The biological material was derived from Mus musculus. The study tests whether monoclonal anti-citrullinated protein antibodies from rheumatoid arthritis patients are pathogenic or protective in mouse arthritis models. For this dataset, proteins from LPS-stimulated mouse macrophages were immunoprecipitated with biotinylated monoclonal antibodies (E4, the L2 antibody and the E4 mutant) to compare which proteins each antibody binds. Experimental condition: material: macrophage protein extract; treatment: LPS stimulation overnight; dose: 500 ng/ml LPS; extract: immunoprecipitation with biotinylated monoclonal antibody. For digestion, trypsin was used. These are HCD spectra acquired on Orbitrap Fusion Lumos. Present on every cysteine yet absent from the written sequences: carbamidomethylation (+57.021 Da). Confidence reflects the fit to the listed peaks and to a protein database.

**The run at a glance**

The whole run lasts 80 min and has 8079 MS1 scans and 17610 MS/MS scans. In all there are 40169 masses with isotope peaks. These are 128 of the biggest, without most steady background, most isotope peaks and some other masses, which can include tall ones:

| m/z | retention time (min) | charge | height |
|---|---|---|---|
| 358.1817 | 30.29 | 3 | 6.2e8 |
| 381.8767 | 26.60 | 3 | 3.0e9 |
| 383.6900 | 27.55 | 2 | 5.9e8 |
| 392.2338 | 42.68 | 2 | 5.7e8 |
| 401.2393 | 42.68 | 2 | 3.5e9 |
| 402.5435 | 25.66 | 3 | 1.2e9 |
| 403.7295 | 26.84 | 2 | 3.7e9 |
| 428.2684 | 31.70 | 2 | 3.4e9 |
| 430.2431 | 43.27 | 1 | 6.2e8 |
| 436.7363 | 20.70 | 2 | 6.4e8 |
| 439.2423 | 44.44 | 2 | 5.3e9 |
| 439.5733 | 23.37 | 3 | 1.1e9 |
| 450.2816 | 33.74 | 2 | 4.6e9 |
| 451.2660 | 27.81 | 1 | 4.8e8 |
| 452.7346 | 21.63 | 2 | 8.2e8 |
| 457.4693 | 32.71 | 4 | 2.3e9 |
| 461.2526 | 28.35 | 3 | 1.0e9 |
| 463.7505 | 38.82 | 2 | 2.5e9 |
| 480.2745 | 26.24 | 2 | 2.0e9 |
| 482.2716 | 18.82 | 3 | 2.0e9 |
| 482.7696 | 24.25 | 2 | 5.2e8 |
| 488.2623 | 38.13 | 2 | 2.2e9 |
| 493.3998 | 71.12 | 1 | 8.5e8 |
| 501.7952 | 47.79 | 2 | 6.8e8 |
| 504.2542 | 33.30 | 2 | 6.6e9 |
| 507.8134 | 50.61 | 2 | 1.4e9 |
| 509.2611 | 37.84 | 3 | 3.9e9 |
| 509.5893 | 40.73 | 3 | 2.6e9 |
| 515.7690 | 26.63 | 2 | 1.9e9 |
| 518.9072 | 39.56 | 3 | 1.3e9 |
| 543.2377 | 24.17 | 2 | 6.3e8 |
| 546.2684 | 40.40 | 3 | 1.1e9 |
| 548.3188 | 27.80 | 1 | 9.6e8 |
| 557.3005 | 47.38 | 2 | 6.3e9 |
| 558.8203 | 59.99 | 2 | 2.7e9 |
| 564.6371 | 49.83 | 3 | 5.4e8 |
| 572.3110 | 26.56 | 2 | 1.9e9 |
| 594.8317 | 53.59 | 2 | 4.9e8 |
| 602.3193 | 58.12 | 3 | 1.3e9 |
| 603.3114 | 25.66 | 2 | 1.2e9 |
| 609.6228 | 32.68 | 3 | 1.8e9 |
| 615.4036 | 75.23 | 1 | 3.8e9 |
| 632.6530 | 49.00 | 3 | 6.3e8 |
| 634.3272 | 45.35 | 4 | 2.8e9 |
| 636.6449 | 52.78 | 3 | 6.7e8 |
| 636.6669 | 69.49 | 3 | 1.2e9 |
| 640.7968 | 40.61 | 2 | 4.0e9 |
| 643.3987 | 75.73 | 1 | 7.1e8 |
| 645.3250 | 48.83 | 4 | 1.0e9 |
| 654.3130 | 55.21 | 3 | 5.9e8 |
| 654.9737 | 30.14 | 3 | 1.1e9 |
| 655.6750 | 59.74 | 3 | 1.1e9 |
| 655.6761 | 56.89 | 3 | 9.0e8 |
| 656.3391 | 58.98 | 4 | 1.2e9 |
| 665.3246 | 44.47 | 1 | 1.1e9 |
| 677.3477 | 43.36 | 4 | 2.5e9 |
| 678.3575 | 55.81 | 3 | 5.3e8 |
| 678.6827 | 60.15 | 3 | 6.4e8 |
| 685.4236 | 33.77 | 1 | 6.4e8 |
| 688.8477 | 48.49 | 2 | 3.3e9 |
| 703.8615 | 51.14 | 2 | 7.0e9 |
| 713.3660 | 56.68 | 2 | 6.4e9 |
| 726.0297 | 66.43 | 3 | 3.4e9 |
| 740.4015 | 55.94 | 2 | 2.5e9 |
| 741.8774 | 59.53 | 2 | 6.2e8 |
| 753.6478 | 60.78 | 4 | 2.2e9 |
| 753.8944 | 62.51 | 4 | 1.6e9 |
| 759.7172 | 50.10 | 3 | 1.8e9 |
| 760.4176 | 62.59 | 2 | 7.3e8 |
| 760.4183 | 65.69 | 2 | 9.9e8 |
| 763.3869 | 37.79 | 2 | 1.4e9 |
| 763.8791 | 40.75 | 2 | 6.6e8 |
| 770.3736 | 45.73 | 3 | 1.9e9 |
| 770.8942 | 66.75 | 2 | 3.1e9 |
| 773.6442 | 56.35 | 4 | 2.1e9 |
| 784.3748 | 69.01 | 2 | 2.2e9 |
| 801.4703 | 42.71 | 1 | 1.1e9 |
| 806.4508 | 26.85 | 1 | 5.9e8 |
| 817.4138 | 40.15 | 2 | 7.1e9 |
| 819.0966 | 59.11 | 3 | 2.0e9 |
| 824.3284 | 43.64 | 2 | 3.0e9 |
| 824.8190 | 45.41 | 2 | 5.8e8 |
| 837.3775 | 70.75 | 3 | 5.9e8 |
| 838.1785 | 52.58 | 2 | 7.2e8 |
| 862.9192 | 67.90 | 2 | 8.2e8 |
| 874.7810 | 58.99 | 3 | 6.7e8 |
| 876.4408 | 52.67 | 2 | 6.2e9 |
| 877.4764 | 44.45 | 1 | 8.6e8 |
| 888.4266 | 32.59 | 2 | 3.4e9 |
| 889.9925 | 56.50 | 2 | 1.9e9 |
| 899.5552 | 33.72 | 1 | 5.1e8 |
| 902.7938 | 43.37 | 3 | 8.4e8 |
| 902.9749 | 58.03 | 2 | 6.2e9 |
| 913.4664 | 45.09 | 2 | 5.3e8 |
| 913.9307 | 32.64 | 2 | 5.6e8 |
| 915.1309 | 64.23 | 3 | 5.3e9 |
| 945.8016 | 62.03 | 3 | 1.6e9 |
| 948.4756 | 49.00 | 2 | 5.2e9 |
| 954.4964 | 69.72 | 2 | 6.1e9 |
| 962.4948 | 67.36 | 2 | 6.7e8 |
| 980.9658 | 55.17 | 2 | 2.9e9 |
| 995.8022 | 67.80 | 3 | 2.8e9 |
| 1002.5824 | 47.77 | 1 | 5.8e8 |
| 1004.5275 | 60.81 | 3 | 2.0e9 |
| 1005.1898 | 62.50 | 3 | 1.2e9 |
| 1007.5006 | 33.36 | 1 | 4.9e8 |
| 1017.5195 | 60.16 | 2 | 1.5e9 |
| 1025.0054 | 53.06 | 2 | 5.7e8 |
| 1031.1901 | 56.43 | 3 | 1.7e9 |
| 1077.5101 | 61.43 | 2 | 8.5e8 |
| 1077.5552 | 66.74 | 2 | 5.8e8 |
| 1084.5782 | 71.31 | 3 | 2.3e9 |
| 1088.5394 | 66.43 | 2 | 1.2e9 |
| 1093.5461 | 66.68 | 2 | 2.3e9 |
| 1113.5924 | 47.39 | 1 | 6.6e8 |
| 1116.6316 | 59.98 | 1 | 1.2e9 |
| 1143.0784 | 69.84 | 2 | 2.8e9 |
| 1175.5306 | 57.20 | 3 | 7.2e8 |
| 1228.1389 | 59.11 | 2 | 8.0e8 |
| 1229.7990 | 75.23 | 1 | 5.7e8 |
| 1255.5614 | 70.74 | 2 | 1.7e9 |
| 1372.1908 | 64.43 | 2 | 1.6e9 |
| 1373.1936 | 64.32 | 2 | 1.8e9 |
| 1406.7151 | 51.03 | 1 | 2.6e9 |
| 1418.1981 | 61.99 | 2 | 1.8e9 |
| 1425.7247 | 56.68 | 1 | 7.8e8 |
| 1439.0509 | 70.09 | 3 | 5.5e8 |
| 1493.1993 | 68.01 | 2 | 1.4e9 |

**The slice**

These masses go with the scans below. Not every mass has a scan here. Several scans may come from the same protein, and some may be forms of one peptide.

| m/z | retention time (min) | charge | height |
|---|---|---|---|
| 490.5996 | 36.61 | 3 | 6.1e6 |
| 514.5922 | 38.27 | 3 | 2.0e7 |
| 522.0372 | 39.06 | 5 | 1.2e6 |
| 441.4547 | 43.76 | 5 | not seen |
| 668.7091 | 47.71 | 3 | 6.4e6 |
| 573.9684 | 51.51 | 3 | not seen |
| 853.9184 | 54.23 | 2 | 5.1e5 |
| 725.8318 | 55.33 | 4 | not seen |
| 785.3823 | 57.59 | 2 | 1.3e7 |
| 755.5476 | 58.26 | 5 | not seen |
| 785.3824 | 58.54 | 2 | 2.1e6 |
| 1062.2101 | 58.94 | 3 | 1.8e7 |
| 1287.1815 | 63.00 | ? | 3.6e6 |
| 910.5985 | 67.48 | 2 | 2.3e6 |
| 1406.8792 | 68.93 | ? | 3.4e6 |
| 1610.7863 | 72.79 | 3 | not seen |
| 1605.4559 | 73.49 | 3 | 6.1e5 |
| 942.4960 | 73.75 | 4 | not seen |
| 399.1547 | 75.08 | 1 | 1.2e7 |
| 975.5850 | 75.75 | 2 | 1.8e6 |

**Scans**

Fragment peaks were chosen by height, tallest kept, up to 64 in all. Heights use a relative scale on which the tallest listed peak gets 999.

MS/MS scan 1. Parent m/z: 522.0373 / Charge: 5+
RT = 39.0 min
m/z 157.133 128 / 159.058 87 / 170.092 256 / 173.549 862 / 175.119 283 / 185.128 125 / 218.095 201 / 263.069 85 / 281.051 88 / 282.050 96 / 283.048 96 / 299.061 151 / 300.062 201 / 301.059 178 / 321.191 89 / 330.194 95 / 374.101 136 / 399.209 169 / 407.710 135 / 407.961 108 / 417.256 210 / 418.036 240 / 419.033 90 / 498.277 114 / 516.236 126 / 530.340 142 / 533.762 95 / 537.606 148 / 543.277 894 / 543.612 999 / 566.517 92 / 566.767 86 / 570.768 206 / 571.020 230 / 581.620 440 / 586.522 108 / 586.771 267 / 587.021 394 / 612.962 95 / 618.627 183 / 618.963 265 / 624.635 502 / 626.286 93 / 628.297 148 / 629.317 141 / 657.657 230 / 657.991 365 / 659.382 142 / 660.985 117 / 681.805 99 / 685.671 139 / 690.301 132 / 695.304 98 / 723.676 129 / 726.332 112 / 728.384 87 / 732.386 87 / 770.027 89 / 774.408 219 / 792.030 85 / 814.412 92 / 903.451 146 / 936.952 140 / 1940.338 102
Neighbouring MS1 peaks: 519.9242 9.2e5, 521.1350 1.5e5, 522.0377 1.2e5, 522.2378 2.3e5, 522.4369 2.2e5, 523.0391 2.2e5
Peptide candidates:
1) NMQDM[+15.9949]VEDYRNKYEDEINKR, favoured
2) NM[+15.9949]QDMVEDYRNKYEDEINKR, outside chance
The doubt is over which residue is modified.
Peaks accounted for under the best match:
543.612  y12 3+ 13C
543.277  y12 3+
624.635  y14 3+
581.620  y13 3+
657.991  y15 3+ 13C
175.119  y1
657.657  y15 3+
774.408  y6
417.256  y3
218.095  a2
903.451  y7
530.340  y4
659.382  y5
330.194  y5 2+
533.762  y8 2+
814.412  y12 2+
321.191  y5-H2O 2+

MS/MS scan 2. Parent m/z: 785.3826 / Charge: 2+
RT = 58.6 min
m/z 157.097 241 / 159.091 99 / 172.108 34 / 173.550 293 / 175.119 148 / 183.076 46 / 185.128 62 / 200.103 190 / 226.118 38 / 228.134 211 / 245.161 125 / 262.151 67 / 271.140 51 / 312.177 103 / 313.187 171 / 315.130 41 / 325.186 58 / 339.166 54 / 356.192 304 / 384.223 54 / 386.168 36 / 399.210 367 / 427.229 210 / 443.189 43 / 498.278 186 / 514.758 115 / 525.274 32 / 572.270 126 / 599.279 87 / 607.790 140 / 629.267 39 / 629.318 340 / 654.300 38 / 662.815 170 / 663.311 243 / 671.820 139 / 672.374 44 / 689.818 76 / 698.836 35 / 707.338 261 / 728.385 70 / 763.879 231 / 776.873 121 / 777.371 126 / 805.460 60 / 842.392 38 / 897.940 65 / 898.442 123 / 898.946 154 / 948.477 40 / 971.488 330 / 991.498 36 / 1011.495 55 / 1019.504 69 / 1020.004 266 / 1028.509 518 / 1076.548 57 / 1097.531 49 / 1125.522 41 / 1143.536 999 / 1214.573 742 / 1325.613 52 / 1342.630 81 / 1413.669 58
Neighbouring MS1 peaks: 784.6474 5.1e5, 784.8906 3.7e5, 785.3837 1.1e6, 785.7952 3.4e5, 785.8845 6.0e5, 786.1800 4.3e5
Peptide candidates:
1) LAQNS[+27.9949]GWGVMVSHR, uncertain
2) LAQS[+27.9949]NGWGVMVSHR, outside chance
The peaks leave doubt about the order of one residue pair.
Peaks accounted for under the best match:
1143.536  y10
1028.509  y9
399.210  y3
629.318  y5
971.488  y8
157.097  internal GV
427.229  b4
200.103  internal AQ
498.278  y4
313.187  b3
175.119  y1
777.371  precursor-NH3 2+ 13C
572.270  y10 2+
776.873  precursor-NH3 2+
514.758  y9 2+
312.177  y2
159.091  Imm-W
599.279  b6
689.818  b13-NH3 2+
728.385  y6
185.128  b2
1125.522  y10-H2O
172.108  internal AQ-CO

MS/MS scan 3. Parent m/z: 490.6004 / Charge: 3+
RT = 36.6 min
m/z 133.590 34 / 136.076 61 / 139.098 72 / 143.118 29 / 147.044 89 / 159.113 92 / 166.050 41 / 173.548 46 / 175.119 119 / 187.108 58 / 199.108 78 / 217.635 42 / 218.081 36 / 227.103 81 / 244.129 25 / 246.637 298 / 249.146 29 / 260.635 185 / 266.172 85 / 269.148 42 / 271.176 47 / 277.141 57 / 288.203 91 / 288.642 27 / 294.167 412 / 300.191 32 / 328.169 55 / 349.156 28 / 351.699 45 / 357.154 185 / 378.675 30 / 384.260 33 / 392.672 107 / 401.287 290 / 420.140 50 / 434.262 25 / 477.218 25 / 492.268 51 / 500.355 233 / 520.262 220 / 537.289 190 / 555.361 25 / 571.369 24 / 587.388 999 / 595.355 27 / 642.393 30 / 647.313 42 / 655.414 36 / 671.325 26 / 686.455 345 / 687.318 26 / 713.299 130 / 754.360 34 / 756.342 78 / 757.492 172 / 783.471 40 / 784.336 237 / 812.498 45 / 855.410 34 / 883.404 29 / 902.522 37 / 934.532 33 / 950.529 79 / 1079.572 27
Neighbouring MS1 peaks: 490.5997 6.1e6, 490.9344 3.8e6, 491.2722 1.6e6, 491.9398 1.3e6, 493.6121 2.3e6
Peptide candidates:
1) RHPEYAESVLLR, favoured
Peaks accounted for:
587.388  y5
294.167  b2
401.287  y3
500.355  y4
520.262  b4
260.635  b4 2+
175.119  y1
288.203  y2
266.172  a2
227.103  internal PE
950.529  y8
199.108  internal PE-CO
136.076  Imm-Y
187.108  b3-H2O 2+
277.141  b2-NH3
492.268  a4
271.176  y2-NH3
855.410  a7
754.360  b6
384.260  y3-NH3
300.191  internal SVL
883.404  b7
1079.572  y9

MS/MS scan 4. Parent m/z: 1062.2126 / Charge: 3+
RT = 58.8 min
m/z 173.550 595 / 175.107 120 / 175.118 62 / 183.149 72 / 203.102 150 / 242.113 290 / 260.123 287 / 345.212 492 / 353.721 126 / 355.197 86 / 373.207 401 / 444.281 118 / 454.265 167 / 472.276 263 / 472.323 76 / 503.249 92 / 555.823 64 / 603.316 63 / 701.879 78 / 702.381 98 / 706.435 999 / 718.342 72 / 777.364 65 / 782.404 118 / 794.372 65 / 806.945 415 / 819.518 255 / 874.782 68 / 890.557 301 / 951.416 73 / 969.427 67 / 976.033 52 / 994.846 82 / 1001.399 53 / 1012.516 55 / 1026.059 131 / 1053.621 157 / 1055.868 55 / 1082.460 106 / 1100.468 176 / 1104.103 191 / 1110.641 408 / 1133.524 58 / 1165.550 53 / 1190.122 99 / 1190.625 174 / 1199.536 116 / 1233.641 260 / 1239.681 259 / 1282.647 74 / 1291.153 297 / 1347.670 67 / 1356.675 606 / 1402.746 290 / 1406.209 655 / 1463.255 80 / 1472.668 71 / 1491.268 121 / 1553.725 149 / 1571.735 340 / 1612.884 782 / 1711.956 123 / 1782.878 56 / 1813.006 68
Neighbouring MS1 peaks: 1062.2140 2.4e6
Peptide candidates:
1) TTGIVMDSGDGVTHTVPIYEGYALPHAILR with an M+1 precursor, probable
Peaks accounted for:
706.435  y6
1612.884  y14
1406.209  y26 2+
345.212  y6-NH3 2+
806.945  y14 2+
1110.641  y10
373.207  b4
1571.735  b16
890.557  y8
1291.153  y24 2+
1402.746  y12
242.113  b3-H2O
260.123  b3
472.276  b5
1233.641  y23 2+
1239.681  y11
819.518  y7
1104.103  y20 2+
1190.625  y22 2+ 13C
454.265  b5-H2O
1053.621  y9
203.102  b2
1553.725  b16-H2O
1026.059  y18 2+
353.721  y6 2+
1711.956  y15
1491.268  y28 2+
175.107  a2
444.281  a5
1190.122  y22 2+
702.381  y12 2+ 13C
503.249  internal PIYE
355.197  b4-H2O
701.879  y12 2+
472.323  y4
1282.647  y24-NH3 2+
718.342  b7
1472.668  b15
1813.006  y16
777.364  b16-H2O 2+
555.823  y10 2+
603.316  b6
175.118  y1
1133.524  b12
1055.868  precursor-H2O 3+

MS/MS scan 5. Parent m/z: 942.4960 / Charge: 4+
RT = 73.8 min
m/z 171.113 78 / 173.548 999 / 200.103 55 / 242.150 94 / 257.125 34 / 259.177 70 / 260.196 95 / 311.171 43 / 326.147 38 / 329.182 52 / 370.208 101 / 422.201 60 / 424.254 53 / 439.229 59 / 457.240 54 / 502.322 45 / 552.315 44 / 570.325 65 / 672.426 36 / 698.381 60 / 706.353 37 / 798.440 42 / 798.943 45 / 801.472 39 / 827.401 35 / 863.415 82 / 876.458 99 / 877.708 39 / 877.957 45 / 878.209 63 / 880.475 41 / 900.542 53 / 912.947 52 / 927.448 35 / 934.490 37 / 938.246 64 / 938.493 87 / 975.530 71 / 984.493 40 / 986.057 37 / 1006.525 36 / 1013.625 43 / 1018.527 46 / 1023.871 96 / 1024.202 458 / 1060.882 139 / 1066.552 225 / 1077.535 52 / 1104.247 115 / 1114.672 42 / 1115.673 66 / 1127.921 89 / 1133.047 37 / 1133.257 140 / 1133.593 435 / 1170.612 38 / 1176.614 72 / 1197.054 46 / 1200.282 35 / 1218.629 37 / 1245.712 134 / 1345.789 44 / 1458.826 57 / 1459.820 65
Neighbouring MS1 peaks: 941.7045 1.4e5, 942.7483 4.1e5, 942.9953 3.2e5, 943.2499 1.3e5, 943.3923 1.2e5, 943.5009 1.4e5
Peptide candidates:
1) LGAQSIQPTANLDRTDDLVYHNVMTLVEAVLELK, secure
Peaks accounted for:
1133.593  y30 3+ 13C
1066.552  y28 3+
1133.257  y30 3+
1245.712  y11
1104.247  y29 3+
370.208  b4
1023.871  y27 3+
260.196  y2
242.150  b3
938.493  precursor-NH3 4+ 13C
171.113  b2
570.325  b6
1459.820  y13 13C
938.246  precursor-NH3 4+
698.381  b7
439.229  b5-H2O
1458.826  y13
457.240  b5
900.542  y8
329.182  internal QSI
1077.535  b20-H2O 2+
798.943  y14 2+ 13C
502.322  y4
552.315  b6-H2O
311.171  internal QSI-H2O
1013.625  y9
1114.672  y10
798.440  y14 2+
801.472  y7
1218.629  y33 3+
986.057  y17 2+
672.426  y6
257.125  internal GAQ

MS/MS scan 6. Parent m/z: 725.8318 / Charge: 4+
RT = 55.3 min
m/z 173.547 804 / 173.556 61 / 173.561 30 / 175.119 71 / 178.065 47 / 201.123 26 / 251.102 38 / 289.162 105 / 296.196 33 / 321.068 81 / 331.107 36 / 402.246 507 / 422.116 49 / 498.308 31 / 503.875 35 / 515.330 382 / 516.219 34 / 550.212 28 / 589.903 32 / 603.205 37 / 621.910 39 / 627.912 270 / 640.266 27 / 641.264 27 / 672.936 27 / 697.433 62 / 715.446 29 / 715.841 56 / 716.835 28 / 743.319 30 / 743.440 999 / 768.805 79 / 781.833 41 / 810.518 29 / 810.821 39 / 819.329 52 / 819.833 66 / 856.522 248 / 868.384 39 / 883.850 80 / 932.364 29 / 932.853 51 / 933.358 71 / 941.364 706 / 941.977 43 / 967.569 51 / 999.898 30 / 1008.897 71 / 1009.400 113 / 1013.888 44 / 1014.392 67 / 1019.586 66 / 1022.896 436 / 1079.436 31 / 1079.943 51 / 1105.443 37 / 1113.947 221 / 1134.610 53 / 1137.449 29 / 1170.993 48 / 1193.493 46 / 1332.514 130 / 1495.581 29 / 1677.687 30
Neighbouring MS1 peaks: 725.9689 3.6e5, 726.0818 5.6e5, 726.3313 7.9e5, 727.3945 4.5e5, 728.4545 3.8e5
Peptide candidates:
1) CCTKPESERMPCTEDYLS[+27.9949]LILNR, probable
Peaks accounted for:
743.440  y6
941.364  b15 2+
402.246  y3
1022.896  b16 2+
515.330  y4
627.912  b15 3+
856.522  y7
289.162  y2
321.068  b2
883.850  b14 2+
768.805  b12 2+
175.119  y1
933.358  b15-NH3 2+ 13C
1014.392  b16-H2O 2+ 13C
819.833  b13 2+ 13C
1019.586  y8
1134.610  y9
819.329  b13 2+
1079.943  b17 2+ 13C
932.853  b15-NH3 2+
422.116  b3
1193.493  b19 2+
1013.888  b16-H2O 2+
810.821  b13-NH3 2+
603.205  internal PCTED
1079.436  b17 2+
498.308  y4-NH3
932.364  b15-H2O 2+
550.212  b4
640.266  b10 2+

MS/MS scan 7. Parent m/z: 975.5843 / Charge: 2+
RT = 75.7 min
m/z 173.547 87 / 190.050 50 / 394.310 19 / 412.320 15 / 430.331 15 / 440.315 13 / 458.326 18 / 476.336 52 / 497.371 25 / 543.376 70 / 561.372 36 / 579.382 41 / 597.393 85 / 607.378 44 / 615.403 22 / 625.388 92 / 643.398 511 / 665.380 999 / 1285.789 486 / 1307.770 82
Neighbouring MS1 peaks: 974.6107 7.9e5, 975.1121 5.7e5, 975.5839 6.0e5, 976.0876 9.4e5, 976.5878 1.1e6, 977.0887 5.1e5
Peptide candidates: no reliable match

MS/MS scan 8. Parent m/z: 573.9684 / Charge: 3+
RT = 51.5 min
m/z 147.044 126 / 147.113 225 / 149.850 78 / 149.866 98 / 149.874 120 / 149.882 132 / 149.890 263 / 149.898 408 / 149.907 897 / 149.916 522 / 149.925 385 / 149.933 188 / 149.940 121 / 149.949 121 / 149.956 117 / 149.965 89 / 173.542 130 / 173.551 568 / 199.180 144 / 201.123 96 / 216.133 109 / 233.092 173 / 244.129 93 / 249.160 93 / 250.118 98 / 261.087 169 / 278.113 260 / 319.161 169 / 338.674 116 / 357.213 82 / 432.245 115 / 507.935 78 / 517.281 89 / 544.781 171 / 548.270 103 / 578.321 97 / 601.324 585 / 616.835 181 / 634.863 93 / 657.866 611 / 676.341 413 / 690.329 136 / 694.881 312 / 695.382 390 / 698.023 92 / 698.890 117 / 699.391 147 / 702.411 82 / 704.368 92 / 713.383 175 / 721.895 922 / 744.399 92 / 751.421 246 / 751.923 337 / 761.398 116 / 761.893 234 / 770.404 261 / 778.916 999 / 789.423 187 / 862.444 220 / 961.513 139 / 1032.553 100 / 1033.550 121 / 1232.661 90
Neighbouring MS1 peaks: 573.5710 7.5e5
Peptide candidates:
1) YNQILRIEEELGS[+27.9949]K, probable
Peaks accounted for:
778.916  y13 2+
721.895  y12 2+
657.866  y11 2+
601.324  y10 2+
770.404  y13-NH3 2+
278.113  b2
147.113  y1
713.383  y12-NH3 2+
544.781  y9 2+
261.087  b2-NH3
319.161  y3
690.329  y6
432.245  y4
250.118  a2
244.129  y2-H2O

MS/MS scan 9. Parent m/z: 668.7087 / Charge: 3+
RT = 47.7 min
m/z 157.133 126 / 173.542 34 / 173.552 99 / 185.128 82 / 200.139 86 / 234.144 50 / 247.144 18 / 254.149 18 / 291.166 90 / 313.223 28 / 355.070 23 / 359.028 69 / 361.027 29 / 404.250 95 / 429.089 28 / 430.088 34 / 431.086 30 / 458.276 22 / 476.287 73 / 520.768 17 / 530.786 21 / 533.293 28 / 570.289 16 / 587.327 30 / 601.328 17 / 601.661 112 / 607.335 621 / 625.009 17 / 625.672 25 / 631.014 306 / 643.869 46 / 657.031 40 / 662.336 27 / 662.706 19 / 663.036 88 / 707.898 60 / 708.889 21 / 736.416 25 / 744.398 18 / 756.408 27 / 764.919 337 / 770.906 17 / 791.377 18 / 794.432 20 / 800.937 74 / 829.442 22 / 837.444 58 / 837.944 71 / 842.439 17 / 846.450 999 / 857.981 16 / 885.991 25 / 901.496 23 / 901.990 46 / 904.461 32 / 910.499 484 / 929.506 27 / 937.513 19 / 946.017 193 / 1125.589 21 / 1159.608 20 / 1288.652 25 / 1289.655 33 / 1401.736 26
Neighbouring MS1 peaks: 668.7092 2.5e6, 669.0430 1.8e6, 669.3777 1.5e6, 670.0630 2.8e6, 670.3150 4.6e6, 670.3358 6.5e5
Peptide candidates:
1) LAKYNQILRIEEELGSK, secure
Peaks accounted for:
846.450  y14 2+
607.335  y15 3+
910.499  y15 2+
764.919  y13 2+
631.014  y16 3+
946.017  y16 2+
157.133  a2
404.250  y4
291.166  y3
663.036  precursor-NH3 3+
200.139  internal AK
185.128  b2
800.937  b13 2+
476.287  b4
837.944  y14-NH3 2+
707.898  y12 2+
837.444  y14-H2O 2+
234.144  y2
643.869  y11 2+
901.990  y15-NH3 2+
904.461  y8
587.327  y10 2+
313.223  b3
533.293  y5
662.336  y6
756.408  y13-NH3 2+
929.506  b16 2+
885.991  b15 2+
736.416  b12 2+
901.496  y15-H2O 2+
458.276  b4-H2O
530.786  y9 2+
662.706  precursor-H2O 3+
791.377  y7

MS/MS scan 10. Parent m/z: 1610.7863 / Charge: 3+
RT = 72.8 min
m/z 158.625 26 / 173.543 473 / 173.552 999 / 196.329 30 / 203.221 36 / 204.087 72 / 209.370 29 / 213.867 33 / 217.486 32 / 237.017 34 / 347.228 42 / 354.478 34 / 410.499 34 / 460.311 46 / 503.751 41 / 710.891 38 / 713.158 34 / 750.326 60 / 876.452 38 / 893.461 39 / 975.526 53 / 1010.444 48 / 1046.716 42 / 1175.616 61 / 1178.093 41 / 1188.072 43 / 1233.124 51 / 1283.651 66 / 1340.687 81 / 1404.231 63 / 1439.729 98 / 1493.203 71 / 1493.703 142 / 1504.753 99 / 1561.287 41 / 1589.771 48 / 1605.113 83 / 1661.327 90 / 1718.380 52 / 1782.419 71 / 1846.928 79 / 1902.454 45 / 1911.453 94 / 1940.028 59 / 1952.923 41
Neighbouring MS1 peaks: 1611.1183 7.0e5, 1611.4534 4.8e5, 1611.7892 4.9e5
Peptide candidates:
1) YCGQLQM[+15.9949]IQEQISNLEAQITDVRQEIECQNQEYSLLLSIK with an M+1 precursor, favoured
2) YCGQLQM[+15.9949]IQEQISN[+0.9840]LEAQITDVRQEIECQNQEYSLLLSIK, outside chance
Deamidation and a 13C precursor both add about 1 Da.
Peaks accounted for under the best match:
1439.729  y24 2+
1661.327  y28 2+
1283.651  y21 2+
1404.231  y23 2+
1175.616  y19 2+
750.326  b6
1233.124  y20 2+
1010.444  b8
460.311  y4
347.228  y3

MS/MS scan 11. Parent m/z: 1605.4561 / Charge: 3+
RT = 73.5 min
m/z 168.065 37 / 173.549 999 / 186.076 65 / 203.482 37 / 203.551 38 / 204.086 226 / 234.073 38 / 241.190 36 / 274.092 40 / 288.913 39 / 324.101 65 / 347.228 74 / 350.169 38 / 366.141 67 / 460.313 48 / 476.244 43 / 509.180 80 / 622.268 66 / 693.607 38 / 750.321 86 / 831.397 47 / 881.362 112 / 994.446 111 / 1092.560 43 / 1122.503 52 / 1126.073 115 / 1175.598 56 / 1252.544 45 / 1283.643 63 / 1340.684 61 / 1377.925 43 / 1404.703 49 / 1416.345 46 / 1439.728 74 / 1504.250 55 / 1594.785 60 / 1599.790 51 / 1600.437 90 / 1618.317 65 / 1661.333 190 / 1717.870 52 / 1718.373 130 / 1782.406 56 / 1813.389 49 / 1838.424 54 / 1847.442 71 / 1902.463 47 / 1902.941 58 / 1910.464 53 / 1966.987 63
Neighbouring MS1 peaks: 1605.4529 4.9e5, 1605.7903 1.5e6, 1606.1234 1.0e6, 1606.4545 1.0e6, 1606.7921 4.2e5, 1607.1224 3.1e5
Peptide candidates:
1) YCGQLQMIQEQISNLEAQITDVRQEIECQNQEYSLLLSIK with an M+1 precursor, probable
Peaks accounted for:
1661.333  y28 2+
1718.373  y29 2+ 13C
1126.073  y18 2+
881.362  b7
994.446  b8
750.321  b6
509.180  b4
1439.728  y24 2+
347.228  y3
622.268  b5
324.101  b2
1966.987  y16
1283.643  y21 2+
1175.598  y19 2+
1504.250  y25 2+
1910.464  y32 2+
1122.503  b9
1717.870  y29 2+
460.313  y4

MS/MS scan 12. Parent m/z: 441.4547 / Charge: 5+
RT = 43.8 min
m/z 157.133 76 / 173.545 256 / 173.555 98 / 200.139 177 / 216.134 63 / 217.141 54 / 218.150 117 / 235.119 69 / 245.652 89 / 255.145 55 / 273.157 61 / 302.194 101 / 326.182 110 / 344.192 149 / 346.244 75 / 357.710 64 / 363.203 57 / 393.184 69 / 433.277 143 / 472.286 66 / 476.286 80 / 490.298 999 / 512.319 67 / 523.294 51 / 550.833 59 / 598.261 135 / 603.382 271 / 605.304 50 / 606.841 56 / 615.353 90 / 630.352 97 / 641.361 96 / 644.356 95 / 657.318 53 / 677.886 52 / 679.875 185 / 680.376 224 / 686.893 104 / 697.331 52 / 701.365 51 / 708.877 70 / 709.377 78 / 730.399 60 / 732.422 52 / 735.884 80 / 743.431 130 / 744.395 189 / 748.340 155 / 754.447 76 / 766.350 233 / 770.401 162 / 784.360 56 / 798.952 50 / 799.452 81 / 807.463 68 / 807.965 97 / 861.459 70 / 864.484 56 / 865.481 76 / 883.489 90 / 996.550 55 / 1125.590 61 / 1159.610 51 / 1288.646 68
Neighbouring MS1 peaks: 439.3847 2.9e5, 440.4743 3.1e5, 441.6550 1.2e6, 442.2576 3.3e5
Relative to scan 9, the neutral mass is about 199.13 Da heavier. Recurring here: scan 9's b4. Shifted by that mass: scan 9's y2 to 433.277 (y4 here), y3 to 490.298 (y5 here), y4 to 603.382 (y6 here), y5 to 732.422 (y7 here), y6 to 861.459 (y8 here).
Peptide candidates:
1) LAKYNQILRIEEELGSKAK, secure
Peaks accounted for:
490.298  y5
603.382  y6
200.139  y2-H2O
344.192  internal GSKA
433.277  y4
743.431  y13 2+
218.150  y2
686.893  y12 2+
302.194  y6 2+
807.965  y14 2+ 13C
630.352  y11 2+
245.652  y5 2+
799.452  y14-NH3 2+ 13C
476.286  b4
157.133  a2
346.244  y3
861.459  y8
807.463  y14 2+
512.319  internal LRIE
472.286  y5-H2O
357.710  y7-H2O 2+
216.134  internal SK
273.157  internal GSK
550.833  b9 2+
363.203  internal AKY
864.484  y15 2+
255.145  internal GSK-H2O
217.141  y4 2+
732.422  y7
677.886  y12-H2O 2+
701.365  b6-NH3
798.952  y14-NH3 2+

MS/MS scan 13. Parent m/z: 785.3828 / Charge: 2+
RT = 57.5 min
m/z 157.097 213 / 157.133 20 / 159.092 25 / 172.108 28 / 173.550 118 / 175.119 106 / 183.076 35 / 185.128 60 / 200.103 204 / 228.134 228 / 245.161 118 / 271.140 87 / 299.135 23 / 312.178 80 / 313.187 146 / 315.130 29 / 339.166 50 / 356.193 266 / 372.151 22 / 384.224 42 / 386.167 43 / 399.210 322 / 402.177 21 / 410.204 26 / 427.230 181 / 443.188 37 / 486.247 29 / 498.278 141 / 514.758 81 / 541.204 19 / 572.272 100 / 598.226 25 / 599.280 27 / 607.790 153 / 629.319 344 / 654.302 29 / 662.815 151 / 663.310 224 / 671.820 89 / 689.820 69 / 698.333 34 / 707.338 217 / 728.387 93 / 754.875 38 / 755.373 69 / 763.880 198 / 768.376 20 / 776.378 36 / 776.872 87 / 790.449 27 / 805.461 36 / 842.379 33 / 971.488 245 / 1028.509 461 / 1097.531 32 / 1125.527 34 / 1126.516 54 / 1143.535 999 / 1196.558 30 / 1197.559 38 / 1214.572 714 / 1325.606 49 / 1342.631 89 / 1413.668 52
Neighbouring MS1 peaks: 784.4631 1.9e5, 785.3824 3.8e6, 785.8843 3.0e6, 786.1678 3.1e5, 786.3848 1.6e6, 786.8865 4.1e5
Peptide candidates:
1) LAQNS[+27.9949]GWGVMVSHR, favoured
Peaks accounted for:
1143.535  y10
1028.509  y9
629.319  y5
399.210  y3
971.488  y8
157.097  internal GV
200.103  internal AQ
427.230  b4
313.187  b3
498.278  y4
175.119  y1
572.272  y10 2+
728.387  y6
776.872  precursor-NH3 2+
514.758  y9 2+
312.178  y2
689.820  b13-NH3 2+
185.128  b2
1126.516  y10-NH3
776.378  precursor-H2O 2+
1125.527  y10-H2O
698.333  b13 2+
842.379  b8
486.247  y8 2+
172.108  internal AQ-CO
599.280  b6
410.204  b4-NH3
159.092  Imm-W
157.133  a2
768.376  y7-NH3

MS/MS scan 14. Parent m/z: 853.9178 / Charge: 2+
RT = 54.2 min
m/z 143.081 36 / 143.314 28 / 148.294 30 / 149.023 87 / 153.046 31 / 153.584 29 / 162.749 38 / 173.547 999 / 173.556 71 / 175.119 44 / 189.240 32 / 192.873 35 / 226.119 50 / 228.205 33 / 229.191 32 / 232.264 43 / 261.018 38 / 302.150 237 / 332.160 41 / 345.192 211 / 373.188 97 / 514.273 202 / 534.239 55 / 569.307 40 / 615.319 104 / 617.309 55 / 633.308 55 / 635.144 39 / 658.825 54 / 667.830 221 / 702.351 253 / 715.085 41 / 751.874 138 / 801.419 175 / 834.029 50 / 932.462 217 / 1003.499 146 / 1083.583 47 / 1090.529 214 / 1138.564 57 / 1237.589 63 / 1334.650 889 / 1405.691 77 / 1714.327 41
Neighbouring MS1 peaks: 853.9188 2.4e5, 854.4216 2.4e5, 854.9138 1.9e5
Peptide candidates:
1) FGPAPFSAMVSTPQNR, secure
Peaks accounted for:
1334.650  y12
702.351  y6
302.150  b3
667.830  y12 2+
932.462  y8
1090.529  y10
345.192  a4
514.273  y4
801.419  y7
1003.499  y9
751.874  y14 2+
615.319  y5
373.188  b4
1405.691  y13
1237.589  y11
617.309  b6
633.308  internal PFSAMV
534.239  internal PFSAM
658.825  y12-H2O 2+
226.119  internal PQ
175.119  y1
332.160  internal PFS

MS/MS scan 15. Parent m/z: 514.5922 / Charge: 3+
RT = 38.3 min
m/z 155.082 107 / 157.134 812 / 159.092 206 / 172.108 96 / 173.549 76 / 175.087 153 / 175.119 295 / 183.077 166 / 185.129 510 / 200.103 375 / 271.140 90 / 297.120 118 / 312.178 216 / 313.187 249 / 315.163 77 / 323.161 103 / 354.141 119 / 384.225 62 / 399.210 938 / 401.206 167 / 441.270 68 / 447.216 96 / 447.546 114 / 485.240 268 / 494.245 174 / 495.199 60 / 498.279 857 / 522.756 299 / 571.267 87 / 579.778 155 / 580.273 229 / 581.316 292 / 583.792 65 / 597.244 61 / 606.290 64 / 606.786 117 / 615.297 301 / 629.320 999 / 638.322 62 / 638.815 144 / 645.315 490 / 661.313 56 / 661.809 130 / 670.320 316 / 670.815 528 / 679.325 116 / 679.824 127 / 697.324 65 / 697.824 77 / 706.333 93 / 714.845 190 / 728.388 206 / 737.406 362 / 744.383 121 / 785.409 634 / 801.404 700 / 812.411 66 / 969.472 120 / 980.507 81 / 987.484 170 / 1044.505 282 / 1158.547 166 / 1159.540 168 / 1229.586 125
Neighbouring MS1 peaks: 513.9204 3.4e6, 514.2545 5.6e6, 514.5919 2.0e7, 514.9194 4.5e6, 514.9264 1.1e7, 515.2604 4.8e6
Peptide candidates:
1) LAQSNGWGVMVSHR, secure
Peaks accounted for:
629.320  y5
399.210  y3
498.279  y4
157.134  a2
785.409  y7
670.815  y12-NH3 2+
185.129  b2
200.103  internal AQ
670.320  y12-H2O 2+
615.297  y11 2+
175.119  y1
313.187  b3
312.178  y2
159.092  Imm-W
728.388  y6
714.845  y13 2+
679.824  y12 2+ 13C
1229.586  y11
606.786  y11-NH3 2+
679.325  y12 2+
172.108  internal AQ-CO
706.333  y13-NH3 2+
315.163  y5 2+
606.290  y11-H2O 2+

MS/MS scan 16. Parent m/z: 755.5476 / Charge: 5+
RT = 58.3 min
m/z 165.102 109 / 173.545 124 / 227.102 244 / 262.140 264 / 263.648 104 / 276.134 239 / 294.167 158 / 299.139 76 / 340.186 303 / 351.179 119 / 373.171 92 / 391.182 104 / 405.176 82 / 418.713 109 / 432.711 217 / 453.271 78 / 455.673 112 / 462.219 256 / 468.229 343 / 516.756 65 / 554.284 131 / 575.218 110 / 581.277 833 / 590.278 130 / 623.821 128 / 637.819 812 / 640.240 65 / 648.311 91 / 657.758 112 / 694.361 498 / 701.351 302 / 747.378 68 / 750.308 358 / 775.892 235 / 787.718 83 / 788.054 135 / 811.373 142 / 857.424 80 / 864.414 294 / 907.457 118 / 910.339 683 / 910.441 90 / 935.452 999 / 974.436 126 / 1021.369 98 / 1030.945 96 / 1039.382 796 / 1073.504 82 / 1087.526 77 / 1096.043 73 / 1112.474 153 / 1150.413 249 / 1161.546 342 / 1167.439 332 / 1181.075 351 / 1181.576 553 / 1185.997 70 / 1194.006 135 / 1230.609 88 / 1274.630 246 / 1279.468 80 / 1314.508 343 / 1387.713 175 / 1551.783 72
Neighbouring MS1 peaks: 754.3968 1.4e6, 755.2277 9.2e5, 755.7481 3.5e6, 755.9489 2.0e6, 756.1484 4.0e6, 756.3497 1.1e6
Peptide candidates:
1) RHPYFYAPELLYYANKYNGVFQECCQAEDK, secure
Peaks accounted for:
935.452  b7
581.277  b9 2+
637.819  b10 2+
1039.382  y8
910.339  y7
1181.576  b19 2+ 13C
694.361  b11 2+
750.308  y6
1181.075  b19 2+
468.229  b7 2+
1314.508  y10
1161.546  b9
1167.439  y9
340.186  internal PEL
701.351  b5
864.414  b6
262.140  y2
462.219  y4
1150.413  y9-NH3
1274.630  b10
227.102  internal PE
276.134  internal FQ
775.892  b12 2+
432.711  b6 2+
1387.713  b11
294.167  b2
1112.474  y18 2+
1194.006  y19 2+
788.054  b19 3+ 13C
554.284  b4
590.278  y5
351.179  b5 2+
907.457  a7
455.673  y7 2+
657.758  y10 2+
575.218  y9-H2O 2+
391.182  y3
1021.369  y8-H2O
1030.945  y17 2+
373.171  y3-H2O
1230.609  b20 2+
787.718  b19 3+
405.176  internal FQE
857.424  b13 2+
453.271  internal PELL
516.756  b8 2+

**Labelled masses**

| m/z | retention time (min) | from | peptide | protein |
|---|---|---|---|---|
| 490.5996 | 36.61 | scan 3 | RHPEYAESVLLR (uncertain) | - |
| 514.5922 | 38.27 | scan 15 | LAQSNGWGVMVSHR | Eno1 (or a close relative) |
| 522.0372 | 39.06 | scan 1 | NMQDM[+15.9949]VEDYRNKYEDEINKR (site uncertain) | KRT1 of Homo sapiens (or a close relative), a contaminant |
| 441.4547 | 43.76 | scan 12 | LAKYNQILRIEEELGSKAK | Eno1 |
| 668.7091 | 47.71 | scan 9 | LAKYNQILRIEEELGSK | Eno1 |
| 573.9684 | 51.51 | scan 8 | YNQILRIEEELGS[+27.9949]K | Eno1 |
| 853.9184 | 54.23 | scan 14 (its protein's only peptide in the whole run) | FGPAPFSAMVSTPQNR | Chil3 (rests on one peptide) |
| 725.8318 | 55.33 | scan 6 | CCTKPESERMPCTEDYLS[+27.9949]LILNR | ALB of Bos taurus, a contaminant |
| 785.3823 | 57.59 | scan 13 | LAQNS[+27.9949]GWGVMVSHR (uncertain) | - |
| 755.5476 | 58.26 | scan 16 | RHPYFYAPELLYYANKYNGVFQECCQAEDK | ALB of Bos taurus, a contaminant |
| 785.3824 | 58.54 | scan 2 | LAQNS[+27.9949]GWGVMVSHR (only a guess) | - |
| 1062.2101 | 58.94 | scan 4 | TTGIVMDSGDGVTHTVPIYEGYALPHAILR with an M+1 precursor | Actg1 (or a close relative) |
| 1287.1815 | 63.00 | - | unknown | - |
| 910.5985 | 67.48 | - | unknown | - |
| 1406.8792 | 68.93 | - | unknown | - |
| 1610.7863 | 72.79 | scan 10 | YCGQLQM[+15.9949]IQEQISNLEAQITDVRQEIECQNQEYSLLLSIK with an M+1 precursor (uncertain) | KRT9 of Homo sapiens (or a close relative), a contaminant, if the peptide is right |
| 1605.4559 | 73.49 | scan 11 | YCGQLQMIQEQISNLEAQITDVRQEIECQNQEYSLLLSIK with an M+1 precursor | KRT9 of Homo sapiens (or a close relative), a contaminant |
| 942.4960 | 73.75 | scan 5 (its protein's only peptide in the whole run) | LGAQSIQPTANLDRTDDLVYHNVMTLVEAVLELK | Ptk2b (rests on one peptide) |
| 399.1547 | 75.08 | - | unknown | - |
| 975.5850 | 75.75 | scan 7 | unknown | - |

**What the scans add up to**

- Scans 6 and 16: 2 peptides of Albumin (ALB, P02769, Bos taurus), a common contaminant. These scans cover residues 168-197 and 460-482 of its 607 residues.
- Scans 8, 9, 12 and 15: 4 peptides of Alpha-enolase (Eno1, P17182). These scans cover residues 359-372 and 404-422 of its 434 residues. 1 of the peptides could also come from a close relative.